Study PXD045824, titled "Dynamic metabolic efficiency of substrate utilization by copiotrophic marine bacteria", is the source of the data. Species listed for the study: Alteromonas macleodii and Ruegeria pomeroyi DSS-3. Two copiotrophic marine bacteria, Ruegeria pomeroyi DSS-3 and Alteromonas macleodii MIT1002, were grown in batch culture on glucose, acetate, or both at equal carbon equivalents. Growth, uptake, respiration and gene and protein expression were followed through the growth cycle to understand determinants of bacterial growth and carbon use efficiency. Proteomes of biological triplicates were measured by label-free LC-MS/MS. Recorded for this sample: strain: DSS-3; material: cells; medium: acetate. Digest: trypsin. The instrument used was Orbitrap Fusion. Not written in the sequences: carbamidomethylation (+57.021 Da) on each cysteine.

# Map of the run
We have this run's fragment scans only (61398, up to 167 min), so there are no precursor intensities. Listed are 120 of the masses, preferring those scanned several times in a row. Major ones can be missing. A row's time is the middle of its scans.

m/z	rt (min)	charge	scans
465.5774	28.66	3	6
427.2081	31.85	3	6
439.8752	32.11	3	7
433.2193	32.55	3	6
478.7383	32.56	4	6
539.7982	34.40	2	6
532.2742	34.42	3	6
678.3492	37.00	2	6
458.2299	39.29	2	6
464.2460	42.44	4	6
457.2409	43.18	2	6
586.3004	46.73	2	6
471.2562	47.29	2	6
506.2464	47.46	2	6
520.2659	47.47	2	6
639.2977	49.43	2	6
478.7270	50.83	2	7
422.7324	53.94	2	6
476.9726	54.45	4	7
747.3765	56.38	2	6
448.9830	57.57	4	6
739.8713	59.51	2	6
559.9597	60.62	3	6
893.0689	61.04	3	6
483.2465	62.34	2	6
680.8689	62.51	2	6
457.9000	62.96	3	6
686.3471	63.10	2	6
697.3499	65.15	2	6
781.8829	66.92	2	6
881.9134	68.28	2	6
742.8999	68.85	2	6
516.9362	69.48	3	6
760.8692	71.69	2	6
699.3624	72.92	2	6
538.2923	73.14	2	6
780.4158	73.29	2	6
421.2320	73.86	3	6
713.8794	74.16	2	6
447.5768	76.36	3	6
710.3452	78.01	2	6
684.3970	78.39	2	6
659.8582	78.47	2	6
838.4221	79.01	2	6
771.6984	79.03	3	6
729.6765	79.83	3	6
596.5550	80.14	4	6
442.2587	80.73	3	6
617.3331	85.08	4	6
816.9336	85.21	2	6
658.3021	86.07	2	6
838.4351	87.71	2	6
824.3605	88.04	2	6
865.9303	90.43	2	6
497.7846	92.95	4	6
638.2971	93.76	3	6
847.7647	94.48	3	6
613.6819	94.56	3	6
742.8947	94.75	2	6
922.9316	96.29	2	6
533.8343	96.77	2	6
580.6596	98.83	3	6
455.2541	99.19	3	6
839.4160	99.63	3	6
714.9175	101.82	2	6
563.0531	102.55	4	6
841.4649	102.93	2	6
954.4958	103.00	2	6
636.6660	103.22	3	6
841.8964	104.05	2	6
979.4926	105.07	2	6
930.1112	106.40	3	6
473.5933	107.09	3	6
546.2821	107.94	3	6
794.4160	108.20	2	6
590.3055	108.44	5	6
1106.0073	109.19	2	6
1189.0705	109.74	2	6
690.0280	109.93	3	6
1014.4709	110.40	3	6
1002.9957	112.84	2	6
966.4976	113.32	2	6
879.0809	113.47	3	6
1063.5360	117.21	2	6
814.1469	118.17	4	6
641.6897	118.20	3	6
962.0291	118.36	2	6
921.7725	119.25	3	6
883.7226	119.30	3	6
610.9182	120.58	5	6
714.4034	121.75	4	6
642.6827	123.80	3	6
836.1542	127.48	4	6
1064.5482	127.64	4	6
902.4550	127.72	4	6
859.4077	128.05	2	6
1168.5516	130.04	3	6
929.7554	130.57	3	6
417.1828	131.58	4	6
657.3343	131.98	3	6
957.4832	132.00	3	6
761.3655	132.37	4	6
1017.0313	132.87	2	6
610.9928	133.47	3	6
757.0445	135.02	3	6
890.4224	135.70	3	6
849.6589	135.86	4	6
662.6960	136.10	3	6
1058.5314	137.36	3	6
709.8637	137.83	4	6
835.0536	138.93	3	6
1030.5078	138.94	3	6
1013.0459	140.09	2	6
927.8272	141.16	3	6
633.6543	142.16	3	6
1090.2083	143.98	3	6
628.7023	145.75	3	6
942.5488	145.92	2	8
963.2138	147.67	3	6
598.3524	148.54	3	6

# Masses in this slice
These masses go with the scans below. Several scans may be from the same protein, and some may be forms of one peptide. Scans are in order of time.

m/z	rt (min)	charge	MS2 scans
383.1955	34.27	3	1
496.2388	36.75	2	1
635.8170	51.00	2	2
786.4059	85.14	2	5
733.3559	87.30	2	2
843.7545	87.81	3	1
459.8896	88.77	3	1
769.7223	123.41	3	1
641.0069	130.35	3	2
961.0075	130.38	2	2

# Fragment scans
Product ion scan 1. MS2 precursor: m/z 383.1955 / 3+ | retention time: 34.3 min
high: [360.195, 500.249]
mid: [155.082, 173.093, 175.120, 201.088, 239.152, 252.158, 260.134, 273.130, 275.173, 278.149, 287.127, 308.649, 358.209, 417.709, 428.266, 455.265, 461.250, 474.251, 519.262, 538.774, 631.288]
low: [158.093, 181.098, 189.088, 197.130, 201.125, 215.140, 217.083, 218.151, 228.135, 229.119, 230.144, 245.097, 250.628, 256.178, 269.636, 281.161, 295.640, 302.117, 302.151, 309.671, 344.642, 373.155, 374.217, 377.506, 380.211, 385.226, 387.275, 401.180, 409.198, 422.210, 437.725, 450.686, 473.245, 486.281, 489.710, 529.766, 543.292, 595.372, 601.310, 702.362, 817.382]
Leading candidate: AEIDTDTARR
P(correct): 0.99
Annotation: 175.120 -> y1 +R, 252.158 -> y4++ +TAR, 309.671 -> y5++ +D, 360.195 -> y6++ +T, 417.709 -> y7++ +D, 474.251 -> y8++ +I, 538.774 -> y9++ +E, 201.088 -> b2 +AE, 158.093 -> y1-NH3, 486.281 -> y4-NH3, 601.310 -> y5-NH3, 702.362 -> y6-NH3, 817.382 -> y7-NH3, 409.198 -> y7-NH3++, 529.766 -> y9-H2O++, 173.093 -> a2
Likely co-fragmented peptide: VREDMPM[Oxidation]GAK [z=3] - 218.151 -> y2, 256.178 -> b2, 275.173 -> y3, 422.210 -> y4, 500.249 -> b4, 519.262 -> y5, 631.288 -> b5

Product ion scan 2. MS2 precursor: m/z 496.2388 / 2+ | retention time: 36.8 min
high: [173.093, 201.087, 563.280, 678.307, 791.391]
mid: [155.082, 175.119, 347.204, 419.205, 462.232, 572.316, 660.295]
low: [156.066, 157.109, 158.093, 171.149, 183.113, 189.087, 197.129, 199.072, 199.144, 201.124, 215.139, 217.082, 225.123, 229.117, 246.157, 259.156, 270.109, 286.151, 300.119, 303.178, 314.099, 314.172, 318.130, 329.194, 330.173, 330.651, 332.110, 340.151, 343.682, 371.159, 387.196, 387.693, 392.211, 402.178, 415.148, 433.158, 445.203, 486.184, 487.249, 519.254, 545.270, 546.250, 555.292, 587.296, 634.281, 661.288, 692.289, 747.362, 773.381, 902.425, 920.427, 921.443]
Leading candidate: AEIDTDTAR
P(correct): 0.99
Annotation: 175.119 -> y1 +R, 246.157 -> y2 +A, 347.204 -> y3 +T, 462.232 -> y4 +D, 563.280 -> y5 +T, 678.307 -> y6 +D, 791.391 -> y7 +I, 920.427 -> y8 +E, 201.087 -> b2 +AE, 314.172 -> b3 +I, 157.109 -> y1-H2O, 158.093 -> y1-NH3, 329.194 -> y3-H2O, 445.203 -> y4-NH3, 545.270 -> y5-H2O, 546.250 -> y5-NH3, 660.295 -> y6-H2O, 330.651 -> y6-H2O++, 773.381 -> y7-H2O, 387.196 -> y7-H2O++, 902.425 -> y8-H2O, 173.093 -> a2, 189.087 -> internal-DT-CO, 199.072 -> internal-DT-H2O, 201.124 -> internal-ID-CO, 217.082 -> internal-DT, 229.117 -> internal-ID, 300.119 -> internal-TDT-H2O, 314.099 -> internal-DTD-H2O, 318.130 -> internal-TDT, 332.110 -> internal-DTD, 433.158 -> internal-DTDT

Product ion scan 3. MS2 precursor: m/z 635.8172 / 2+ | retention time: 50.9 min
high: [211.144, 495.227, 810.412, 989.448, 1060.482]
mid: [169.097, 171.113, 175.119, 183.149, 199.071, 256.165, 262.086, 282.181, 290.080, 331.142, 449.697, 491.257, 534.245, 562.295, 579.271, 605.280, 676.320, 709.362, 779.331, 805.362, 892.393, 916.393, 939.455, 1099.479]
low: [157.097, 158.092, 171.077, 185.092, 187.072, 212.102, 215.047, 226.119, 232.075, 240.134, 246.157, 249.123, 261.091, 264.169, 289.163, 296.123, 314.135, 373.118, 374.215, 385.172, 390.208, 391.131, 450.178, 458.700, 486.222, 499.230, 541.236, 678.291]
Leading candidate: LPAPSEAACQAR
P(correct): 0.90
Annotation: 175.119 -> y1 +R, 246.157 -> y2 +A, 374.215 -> y3 +Q, 534.245 -> y4 +C, 605.280 -> y5 +A, 676.320 -> y6 +A, 805.362 -> y7 +E, 892.393 -> y8 +S, 989.448 -> y9 +P, 495.227 -> y9++, 1060.482 -> y10 +A, 579.271 -> y11++ +P, 211.144 -> b2 +LP, 282.181 -> b3 +A, 158.092 -> y1-NH3, 486.222 -> y9-H2O++, 264.169 -> b3-H2O, 183.149 -> a2, 157.097 -> internal-PS-CO, 169.097 -> internal-PA, 185.092 -> internal-PS, 232.075 -> internal-AC, 296.123 -> internal-PSE-H2O, 314.135 -> internal-PSE, 385.172 -> internal-APSE
Likely co-fragmented peptide: VACETFATTNR [z=2] - 171.113 -> b2, 289.163 -> y2, 331.142 -> b3, 390.208 -> y3, 491.257 -> y4, 562.295 -> y5, 709.362 -> y6, 810.412 -> y7, 939.455 -> y8, 1099.479 -> y9

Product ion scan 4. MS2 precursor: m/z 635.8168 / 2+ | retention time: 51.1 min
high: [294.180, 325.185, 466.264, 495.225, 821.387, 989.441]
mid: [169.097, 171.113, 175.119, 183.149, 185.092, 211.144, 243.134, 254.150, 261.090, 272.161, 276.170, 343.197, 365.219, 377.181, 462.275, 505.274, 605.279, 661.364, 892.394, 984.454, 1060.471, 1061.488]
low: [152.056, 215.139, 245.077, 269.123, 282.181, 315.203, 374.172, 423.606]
Same precursor as scan 3 and at about the same time. Recurring here: scan 3's b2, b3, y1, y5, y8, y9, y9++ and y10.
Leading candidate: LPAPSEAACQAR
P(correct): 0.90
Annotation: 175.119 -> y1 +R, 605.279 -> y5, 892.394 -> y8 +SEA, 989.441 -> y9 +P, 495.225 -> y9++, 1060.471 -> y10 +A, 211.144 -> b2 +LP, 282.181 -> b3 +A, 466.264 -> b5 +PS, 183.149 -> a2

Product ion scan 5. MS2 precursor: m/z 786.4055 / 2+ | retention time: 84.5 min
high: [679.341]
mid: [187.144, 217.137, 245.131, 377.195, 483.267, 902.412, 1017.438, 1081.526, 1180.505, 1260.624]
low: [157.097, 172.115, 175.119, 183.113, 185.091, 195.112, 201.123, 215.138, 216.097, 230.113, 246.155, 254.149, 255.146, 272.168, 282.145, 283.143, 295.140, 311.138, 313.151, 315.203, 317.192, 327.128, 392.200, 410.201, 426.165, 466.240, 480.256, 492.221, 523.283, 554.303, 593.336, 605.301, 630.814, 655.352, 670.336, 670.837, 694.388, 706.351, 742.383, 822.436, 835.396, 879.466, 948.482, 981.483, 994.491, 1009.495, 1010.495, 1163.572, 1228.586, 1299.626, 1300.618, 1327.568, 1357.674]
Leading candidate: TLPPSQIETIDMAR
P(correct): 0.99
Annotation: 175.119 -> y1 +R, 246.155 -> y2 +A, 377.195 -> y3 +M, 492.221 -> y4 +D, 605.301 -> y5 +I, 706.351 -> y6 +T, 835.396 -> y7 +E, 948.482 -> y8 +I, 1163.572 -> y10 +SQ, 1260.624 -> y11 +P, 630.814 -> y11++, 1357.674 -> y12 +P, 679.341 -> y12++, 215.138 -> b2 +TL, 670.336 -> y12-H2O++, 187.144 -> a2, 157.097 -> internal-PS-CO, 185.091 -> internal-PS, 195.112 -> internal-PP, 216.097 -> internal-SQ, 282.145 -> internal-PPS, 295.140 -> internal-PSQ-H2O, 313.151 -> internal-PSQ, 410.201 -> internal-PPSQ, 523.283 -> internal-PPSQI, 670.837 -> y12-H2O++ isotope

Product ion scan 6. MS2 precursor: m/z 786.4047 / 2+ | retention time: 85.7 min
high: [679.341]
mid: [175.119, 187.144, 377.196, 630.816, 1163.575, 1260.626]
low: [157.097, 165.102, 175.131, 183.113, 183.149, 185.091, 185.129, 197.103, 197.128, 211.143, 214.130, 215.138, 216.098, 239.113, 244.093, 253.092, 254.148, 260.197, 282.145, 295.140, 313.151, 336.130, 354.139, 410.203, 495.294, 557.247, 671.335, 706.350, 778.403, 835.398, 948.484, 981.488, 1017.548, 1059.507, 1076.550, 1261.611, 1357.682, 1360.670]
The same precursor as scan 5. Shared peaks include that scan's y6, y7, y8, y10, y11, y11++, y12 and y12++.
Leading candidate: TLPPSQIETIDMAR
P(correct): 0.99
Annotation: 175.119 -> y1 +R, 377.196 -> y3 +MA, 706.350 -> y6 +TID, 835.398 -> y7 +E, 948.484 -> y8 +I, 1076.550 -> y9 +Q, 1163.575 -> y10 +S, 1260.626 -> y11 +P, 630.816 -> y11++, 1357.682 -> y12 +P, 679.341 -> y12++, 215.138 -> b2 +TL, 1059.507 -> y9-NH3, 197.128 -> b2-H2O, 187.144 -> a2, 157.097 -> internal-PS-CO, 183.149 -> internal-LP-CO, 185.091 -> internal-PS, 211.143 -> internal-LP, 216.098 -> internal-SQ, 282.145 -> internal-PPS, 295.140 -> internal-PSQ-H2O, 313.151 -> internal-PSQ, 410.203 -> internal-PPSQ

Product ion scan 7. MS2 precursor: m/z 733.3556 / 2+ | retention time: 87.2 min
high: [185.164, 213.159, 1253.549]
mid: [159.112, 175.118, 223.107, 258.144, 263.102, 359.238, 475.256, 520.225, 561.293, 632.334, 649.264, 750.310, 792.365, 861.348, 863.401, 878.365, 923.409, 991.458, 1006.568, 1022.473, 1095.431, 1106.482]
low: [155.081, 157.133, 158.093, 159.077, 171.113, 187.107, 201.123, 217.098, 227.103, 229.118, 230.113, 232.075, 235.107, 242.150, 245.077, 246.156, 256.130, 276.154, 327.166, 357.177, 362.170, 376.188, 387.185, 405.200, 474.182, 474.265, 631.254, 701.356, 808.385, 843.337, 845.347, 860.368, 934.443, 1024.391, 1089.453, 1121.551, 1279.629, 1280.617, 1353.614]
Leading candidate: LVFDIQTEDEEK
P(correct): 0.99
Annotation: 276.154 -> y2 +EK, 405.200 -> y3 +E, 520.225 -> y4 +D, 649.264 -> y5 +E, 750.310 -> y6 +T, 878.365 -> y7 +Q, 991.458 -> y8 +I, 1106.482 -> y9 +D, 1253.549 -> y10 +F, 213.159 -> b2 +LV, 475.256 -> b4 +FD, 258.144 -> y2-H2O, 387.185 -> y3-H2O, 631.254 -> y5-H2O, 860.368 -> y7-H2O, 861.348 -> y7-NH3, 1089.453 -> y9-NH3, 185.164 -> a2, 201.123 -> internal-DI-CO, 229.118 -> internal-DI, 230.113 -> internal-QT, 235.107 -> internal-FD-CO, 242.150 -> internal-IQ, 245.077 -> internal-ED, 263.102 -> internal-FD, 357.177 -> internal-DIQ, 362.170 -> internal-VFD, 376.188 -> internal-FDI, 474.182 -> internal-QTED

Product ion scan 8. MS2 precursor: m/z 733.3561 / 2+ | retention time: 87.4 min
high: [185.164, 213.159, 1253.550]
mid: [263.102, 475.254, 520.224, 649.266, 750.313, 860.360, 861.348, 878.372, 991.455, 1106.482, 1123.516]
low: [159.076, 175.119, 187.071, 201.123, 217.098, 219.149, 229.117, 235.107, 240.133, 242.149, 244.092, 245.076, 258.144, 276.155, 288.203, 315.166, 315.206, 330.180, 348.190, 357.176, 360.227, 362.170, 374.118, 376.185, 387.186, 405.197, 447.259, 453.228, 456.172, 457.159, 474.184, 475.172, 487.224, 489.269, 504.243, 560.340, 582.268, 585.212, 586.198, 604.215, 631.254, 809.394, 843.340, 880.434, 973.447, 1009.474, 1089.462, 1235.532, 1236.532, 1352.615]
Same precursor as scan 7 and at about the same time. Shared peaks include scan 7's y3, y4, y5, y6, y7, y8, y9 and y10.
Leading candidate: LVFDIQTEDEEK
P(correct): 0.99
Annotation: 276.155 -> y2 +EK, 405.197 -> y3 +E, 520.224 -> y4 +D, 649.266 -> y5 +E, 750.313 -> y6 +T, 878.372 -> y7 +Q, 991.455 -> y8 +I, 1106.482 -> y9 +D, 1253.550 -> y10 +F, 1352.615 -> y11 +V, 213.159 -> b2 +LV, 360.227 -> b3 +F, 475.254 -> b4 +D, 258.144 -> y2-H2O, 387.186 -> y3-H2O, 631.254 -> y5-H2O, 860.360 -> y7-H2O, 861.348 -> y7-NH3, 973.447 -> y8-H2O, 487.224 -> y8-H2O++, 1089.462 -> y9-NH3, 1235.532 -> y10-H2O, 1236.532 -> y10-NH3, 185.164 -> a2, 447.259 -> a4, 201.123 -> internal-DI-CO, 229.117 -> internal-DI, 235.107 -> internal-FD-CO, 242.149 -> internal-IQ, 245.076 -> internal-ED, 263.102 -> internal-FD, 357.176 -> internal-DIQ, 362.170 -> internal-VFD, 374.118 -> internal-EDE, 376.185 -> internal-FDI, 474.184 -> internal-QTED, 504.243 -> internal-FDIQ
Likely co-fragmented peptide: GEGVNEANIEMFR [z=2] - 175.119 -> y1, 187.071 -> b2, 244.092 -> b3, 453.228 -> y3, 582.268 -> y4, 809.394 -> y6, 880.434 -> y7, 1009.474 -> y8, 1123.516 -> y9

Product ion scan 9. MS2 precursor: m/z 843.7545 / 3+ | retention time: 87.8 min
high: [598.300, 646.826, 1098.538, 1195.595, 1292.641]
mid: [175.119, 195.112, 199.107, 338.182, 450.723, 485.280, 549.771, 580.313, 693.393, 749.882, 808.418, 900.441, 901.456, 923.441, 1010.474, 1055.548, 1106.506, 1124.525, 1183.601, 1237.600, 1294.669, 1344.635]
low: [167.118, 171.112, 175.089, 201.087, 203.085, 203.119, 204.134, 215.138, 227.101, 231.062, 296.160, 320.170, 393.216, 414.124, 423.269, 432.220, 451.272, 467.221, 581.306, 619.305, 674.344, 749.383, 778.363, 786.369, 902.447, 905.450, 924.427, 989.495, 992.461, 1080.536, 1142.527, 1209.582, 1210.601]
Leading candidate: ISHIELDDSNLPPPTPEIEQER
P(correct): 0.99
Annotation: 175.119 -> y1 +R, 432.220 -> y3 +QE, 674.344 -> y5 +IE, 900.441 -> y7 +PE, 450.723 -> y7++, 1098.538 -> y9 +PT, 549.771 -> y9++, 1195.595 -> y10 +P, 598.300 -> y10++, 1292.641 -> y11 +P, 646.826 -> y11++, 338.182 -> b3 +ISH, 451.272 -> b4 +I, 580.313 -> b5 +E, 693.393 -> b6 +L, 808.418 -> b7 +D, 923.441 -> b8 +D, 1010.474 -> b9 +S, 1124.525 -> b10 +N, 1237.600 -> b11 +L, 619.305 -> b11++, 786.369 -> y6-NH3, 1080.536 -> y9-H2O, 320.170 -> b3-H2O, 992.461 -> b9-H2O, 1106.506 -> b10-H2O, 423.269 -> a4, 167.118 -> internal-PP-CO, 171.112 -> internal-PT-CO, 195.112 -> internal-PP, 199.107 -> internal-PT, 227.101 -> internal-PE, 231.062 -> internal-DD, 296.160 -> internal-PPT, 393.216 -> internal-PPPT, 467.221 -> internal-SHIE

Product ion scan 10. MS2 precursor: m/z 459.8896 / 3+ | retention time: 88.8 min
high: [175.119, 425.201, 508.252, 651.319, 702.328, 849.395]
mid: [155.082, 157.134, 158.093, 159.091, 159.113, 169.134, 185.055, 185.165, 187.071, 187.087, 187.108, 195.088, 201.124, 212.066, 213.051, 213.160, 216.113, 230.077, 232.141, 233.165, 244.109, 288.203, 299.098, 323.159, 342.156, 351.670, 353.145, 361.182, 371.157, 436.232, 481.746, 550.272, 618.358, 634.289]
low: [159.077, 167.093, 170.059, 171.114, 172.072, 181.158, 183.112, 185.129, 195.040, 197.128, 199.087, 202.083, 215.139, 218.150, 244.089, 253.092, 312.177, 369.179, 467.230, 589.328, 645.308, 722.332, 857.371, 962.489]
Leading candidate: DNSVLFGHFGER
P(correct): 0.99
Annotation: 175.119 -> y1 +R, 361.182 -> y3 +GE, 508.252 -> y4 +F, 645.308 -> y5 +H, 323.159 -> y5++, 702.328 -> y6 +G, 351.670 -> y6++, 849.395 -> y7 +F, 425.201 -> y7++, 962.489 -> y8 +L, 481.746 -> y8++, 230.077 -> b2 +DN, 158.093 -> y1-NH3, 212.066 -> b2-H2O, 213.051 -> b2-NH3, 299.098 -> b3-H2O, 202.083 -> a2, 159.077 -> internal-GE-CO, 159.113 -> internal-SV-CO, 167.093 -> internal-GH-CO, 185.165 -> internal-VL-CO, 187.071 -> internal-GE, 187.108 -> internal-SV, 195.088 -> internal-GH, 213.160 -> internal-VL, 342.156 -> internal-FGH

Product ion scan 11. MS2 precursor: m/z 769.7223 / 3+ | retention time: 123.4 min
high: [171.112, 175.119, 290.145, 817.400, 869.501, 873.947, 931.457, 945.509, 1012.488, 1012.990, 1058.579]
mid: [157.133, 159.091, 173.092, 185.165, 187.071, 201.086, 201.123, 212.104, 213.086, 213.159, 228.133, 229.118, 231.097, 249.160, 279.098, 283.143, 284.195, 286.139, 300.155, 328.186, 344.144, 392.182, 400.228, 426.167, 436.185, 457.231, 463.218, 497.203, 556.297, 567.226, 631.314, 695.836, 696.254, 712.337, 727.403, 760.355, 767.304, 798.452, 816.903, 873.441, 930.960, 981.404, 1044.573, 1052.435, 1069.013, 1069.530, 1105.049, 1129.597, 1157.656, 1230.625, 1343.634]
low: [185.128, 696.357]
Leading candidate: VAIYDLLEENSFALPARDDR
P(correct): 0.99
Annotation: 175.119 -> y1 +R, 290.145 -> y2 +D, 631.314 -> y11++, 695.836 -> y12++ +E, 760.355 -> y13++ +E, 816.903 -> y14++ +L, 873.441 -> y15++ +L, 930.960 -> y16++ +D, 1012.488 -> y17++ +Y, 1069.013 -> y18++ +I, 171.112 -> b2 +VA, 284.195 -> b3 +I, 712.337 -> y6-NH3, 392.182 -> internal-IYD, 463.218 -> internal-AIYD, 817.400 -> y14++ isotope, 873.947 -> y15++ isotope, 931.457 -> y16++ isotope, 1012.990 -> y17++ isotope
Likely co-fragmented peptide: VIDLDLVEGATEADVAEMCEK [z=3] - 213.159 -> b2, 328.186 -> b3, 436.185 -> y3, 556.297 -> b5, 567.226 -> y4, 767.304 -> y6, 981.404 -> y8, 1052.435 -> y9

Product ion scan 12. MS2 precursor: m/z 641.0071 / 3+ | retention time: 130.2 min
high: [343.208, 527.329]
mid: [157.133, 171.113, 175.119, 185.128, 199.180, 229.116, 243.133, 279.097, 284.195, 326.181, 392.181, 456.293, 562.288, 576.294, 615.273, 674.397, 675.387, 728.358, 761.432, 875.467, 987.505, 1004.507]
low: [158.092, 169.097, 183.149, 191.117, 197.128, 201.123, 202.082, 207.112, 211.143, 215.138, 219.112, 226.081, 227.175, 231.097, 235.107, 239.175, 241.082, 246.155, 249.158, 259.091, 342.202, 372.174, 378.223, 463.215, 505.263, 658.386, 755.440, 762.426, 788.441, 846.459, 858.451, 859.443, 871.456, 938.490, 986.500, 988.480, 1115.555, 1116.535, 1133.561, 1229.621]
Compared with scan 11, the neutral mass is about 386.15 Da lighter. The peaks in common include that scan's b2, b3 and y1.
Leading candidate: VAIYDLLEENSFALPAR
P(correct): 0.99
Annotation: 175.119 -> y1 +R, 246.155 -> y2 +A, 343.208 -> y3 +P, 456.293 -> y4 +L, 527.329 -> y5 +A, 674.397 -> y6 +F, 761.432 -> y7 +S, 875.467 -> y8 +N, 1004.507 -> y9 +E, 1133.561 -> y10 +E, 171.113 -> b2 +VA, 284.195 -> b3 +I, 562.288 -> b5 +YD, 788.441 -> b7 +LL, 158.092 -> y1-NH3, 326.181 -> y3-NH3, 858.451 -> y8-NH3, 986.500 -> y9-H2O, 987.505 -> y9-NH3, 1115.555 -> y10-H2O, 1116.535 -> y10-NH3, 1229.621 -> b11-H2O, 157.133 -> internal-AI-CO, 169.097 -> internal-PA, 183.149 -> internal-LP-CO, 185.128 -> internal-AI, 191.117 -> internal-FA-CO, 199.180 -> internal-LL-CO, 201.123 -> internal-DL-CO, 202.082 -> internal-NS, 207.112 -> internal-SF-CO, 211.143 -> internal-LP, 215.138 -> internal-LE-CO, 219.112 -> internal-FA, 227.175 -> internal-LL, 229.116 -> internal-DL, 231.097 -> internal-EE-CO, 235.107 -> internal-SF, 241.082 -> internal-EE-H2O, 243.133 -> internal-LE, 259.091 -> internal-EE, 279.097 -> internal-YD, 342.202 -> internal-DLL, 372.174 -> internal-LEE, 392.181 -> internal-IYD, 463.215 -> internal-AIYD, 505.263 -> internal-IYDL

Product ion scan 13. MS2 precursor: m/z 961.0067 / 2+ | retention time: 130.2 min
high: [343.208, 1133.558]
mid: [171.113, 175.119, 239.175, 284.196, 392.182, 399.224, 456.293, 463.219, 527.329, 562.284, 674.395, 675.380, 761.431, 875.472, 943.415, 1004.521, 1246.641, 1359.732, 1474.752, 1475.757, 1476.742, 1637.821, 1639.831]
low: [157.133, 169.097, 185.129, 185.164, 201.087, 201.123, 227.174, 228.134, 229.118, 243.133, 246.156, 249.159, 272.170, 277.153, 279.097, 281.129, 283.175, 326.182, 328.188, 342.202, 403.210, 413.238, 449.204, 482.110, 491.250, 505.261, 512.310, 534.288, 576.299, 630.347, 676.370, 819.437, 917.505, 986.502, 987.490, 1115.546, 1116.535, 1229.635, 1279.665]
The same neutral mass as scan 12, in a different charge state and at about the same time. The peaks in common include that scan's y3, y4, y5, y6, y7, y8, y9 and y10.
Leading candidate: VAIYDLLEENSFALPAR
P(correct): 0.99
Annotation: 175.119 -> y1 +R, 246.156 -> y2 +A, 343.208 -> y3 +P, 456.293 -> y4 +L, 527.329 -> y5 +A, 674.395 -> y6 +F, 761.431 -> y7 +S, 875.472 -> y8 +N, 1004.521 -> y9 +E, 1133.558 -> y10 +E, 1246.641 -> y11 +L, 1359.732 -> y12 +L, 1474.752 -> y13 +D, 1637.821 -> y14 +Y, 171.113 -> b2 +VA, 284.196 -> b3 +I, 562.284 -> b5 +YD, 917.505 -> b8 +LLE, 326.182 -> y3-NH3, 986.502 -> y9-H2O, 987.490 -> y9-NH3, 1115.546 -> y10-H2O, 1116.535 -> y10-NH3, 534.288 -> a5, 157.133 -> internal-AI-CO, 169.097 -> internal-PA, 185.129 -> internal-AI, 201.123 -> internal-DL-CO, 227.174 -> internal-LL, 229.118 -> internal-DL, 243.133 -> internal-LE, 249.159 -> internal-IY-CO, 277.153 -> internal-IY, 279.097 -> internal-YD, 342.202 -> internal-DLL, 392.182 -> internal-IYD, 463.219 -> internal-AIYD, 505.261 -> internal-IYDL, 1475.757 -> y13 isotope

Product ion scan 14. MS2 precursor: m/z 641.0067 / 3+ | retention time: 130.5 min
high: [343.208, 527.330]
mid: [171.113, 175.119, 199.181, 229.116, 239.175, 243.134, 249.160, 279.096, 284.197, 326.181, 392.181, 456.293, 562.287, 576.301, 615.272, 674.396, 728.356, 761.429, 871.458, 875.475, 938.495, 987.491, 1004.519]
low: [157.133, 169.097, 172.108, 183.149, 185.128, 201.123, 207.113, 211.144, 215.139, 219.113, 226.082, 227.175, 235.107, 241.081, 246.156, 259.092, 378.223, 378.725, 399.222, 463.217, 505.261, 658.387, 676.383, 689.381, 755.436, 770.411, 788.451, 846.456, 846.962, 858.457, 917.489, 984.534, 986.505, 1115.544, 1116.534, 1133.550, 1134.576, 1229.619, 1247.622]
The same neutral mass as scan 13, in a different charge state and at about the same time. The peaks in common include that scan's y3, y4, y5, y6, y7, y8, y9 and y10.
Leading candidate: VAIYDLLEENSFALPAR
P(correct): 0.99
Annotation: 175.119 -> y1 +R, 246.156 -> y2 +A, 343.208 -> y3 +P, 172.108 -> y3++, 456.293 -> y4 +L, 527.330 -> y5 +A, 674.396 -> y6 +F, 761.429 -> y7 +S, 875.475 -> y8 +N, 1004.519 -> y9 +E, 1133.550 -> y10 +E, 171.113 -> b2 +VA, 284.197 -> b3 +I, 562.287 -> b5 +YD, 788.451 -> b7 +LL, 917.489 -> b8 +E, 1247.622 -> b11 +ENS, 326.181 -> y3-NH3, 986.505 -> y9-H2O, 987.491 -> y9-NH3, 1115.544 -> y10-H2O, 1116.534 -> y10-NH3, 157.133 -> internal-AI-CO, 169.097 -> internal-PA, 183.149 -> internal-LP-CO, 185.128 -> internal-AI, 199.181 -> internal-LL-CO, 201.123 -> internal-DL-CO, 207.113 -> internal-SF-CO, 211.144 -> internal-LP, 215.139 -> internal-LE-CO, 219.113 -> internal-FA, 227.175 -> internal-LL, 229.116 -> internal-DL, 235.107 -> internal-SF, 241.081 -> internal-EE-H2O, 243.134 -> internal-LE, 259.092 -> internal-EE, 279.096 -> internal-YD, 392.181 -> internal-IYD, 463.217 -> internal-AIYD

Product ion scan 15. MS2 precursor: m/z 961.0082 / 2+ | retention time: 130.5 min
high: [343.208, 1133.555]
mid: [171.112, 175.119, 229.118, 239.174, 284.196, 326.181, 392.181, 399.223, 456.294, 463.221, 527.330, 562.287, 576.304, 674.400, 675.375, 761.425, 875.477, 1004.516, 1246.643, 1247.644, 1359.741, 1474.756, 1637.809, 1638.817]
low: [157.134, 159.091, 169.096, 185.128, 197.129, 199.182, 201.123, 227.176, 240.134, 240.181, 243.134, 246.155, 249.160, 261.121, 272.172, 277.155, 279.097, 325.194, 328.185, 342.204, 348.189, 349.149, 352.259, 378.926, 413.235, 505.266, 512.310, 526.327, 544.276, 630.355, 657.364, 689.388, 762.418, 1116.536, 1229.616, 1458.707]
The same neutral mass as scan 12, at another charge and at about the same time. Recurring here: scan 12's y3, y4, y5, y6, y7, y8, y9 and y10.
Leading candidate: VAIYDLLEENSFALPAR
P(correct): 0.99
Annotation: 175.119 -> y1 +R, 246.155 -> y2 +A, 343.208 -> y3 +P, 456.294 -> y4 +L, 527.330 -> y5 +A, 674.400 -> y6 +F, 761.425 -> y7 +S, 875.477 -> y8 +N, 1004.516 -> y9 +E, 1133.555 -> y10 +E, 1246.643 -> y11 +L, 1359.741 -> y12 +L, 1474.756 -> y13 +D, 1637.809 -> y14 +Y, 171.112 -> b2 +VA, 284.196 -> b3 +I, 562.287 -> b5 +YD, 675.375 -> b6 +L, 326.181 -> y3-NH3, 1116.536 -> y10-NH3, 544.276 -> b5-H2O, 657.364 -> b6-H2O, 1229.616 -> b11-H2O, 157.134 -> internal-AI-CO, 169.096 -> internal-PA, 185.128 -> internal-AI, 199.182 -> internal-LL-CO, 201.123 -> internal-DL-CO, 227.176 -> internal-LL, 229.118 -> internal-DL, 243.134 -> internal-LE, 249.160 -> internal-IY-CO, 277.155 -> internal-IY, 279.097 -> internal-YD, 342.204 -> internal-DLL, 348.189 -> internal-AIY, 349.149 -> internal-NSF, 392.181 -> internal-IYD, 463.221 -> internal-AIYD, 505.266 -> internal-IYDL, 1247.644 -> y11 isotope, 1638.817 -> y14 isotope

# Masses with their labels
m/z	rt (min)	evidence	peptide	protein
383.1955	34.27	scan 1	AEIDTDTARR	SPOA0072
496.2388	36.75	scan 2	AEIDTDTAR	SPOA0072
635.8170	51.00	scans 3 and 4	LPAPSEAACQAR	Transcriptional regulator, TetR family (Q5LN06)
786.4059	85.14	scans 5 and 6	TLPPSQIETIDMAR	SPOA0072
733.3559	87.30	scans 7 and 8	LVFDIQTEDEEK	SPOA0072
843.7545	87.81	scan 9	ISHIELDDSNLPPPTPEIEQER	SPOA0072
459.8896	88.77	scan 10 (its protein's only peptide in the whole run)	DNSVLFGHFGER	Transporter (Q5LLA6) (rests on one peptide)
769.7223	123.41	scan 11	VAIYDLLEENSFALPARDDR	SPOA0072
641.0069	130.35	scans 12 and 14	VAIYDLLEENSFALPAR	SPOA0072
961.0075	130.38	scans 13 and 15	VAIYDLLEENSFALPAR	SPOA0072

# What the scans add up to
- Scans 1, 2, 5, 6, 7, 8, 9, 11, 12, 13, 14 and 15: 7 peptides of UPF0262 protein SPOA0072 (SPOA0072, Q5LLF5). These scans cover residues 6-27, 29-48, 66-77, 108-121 and 140-149 of its 161 residues.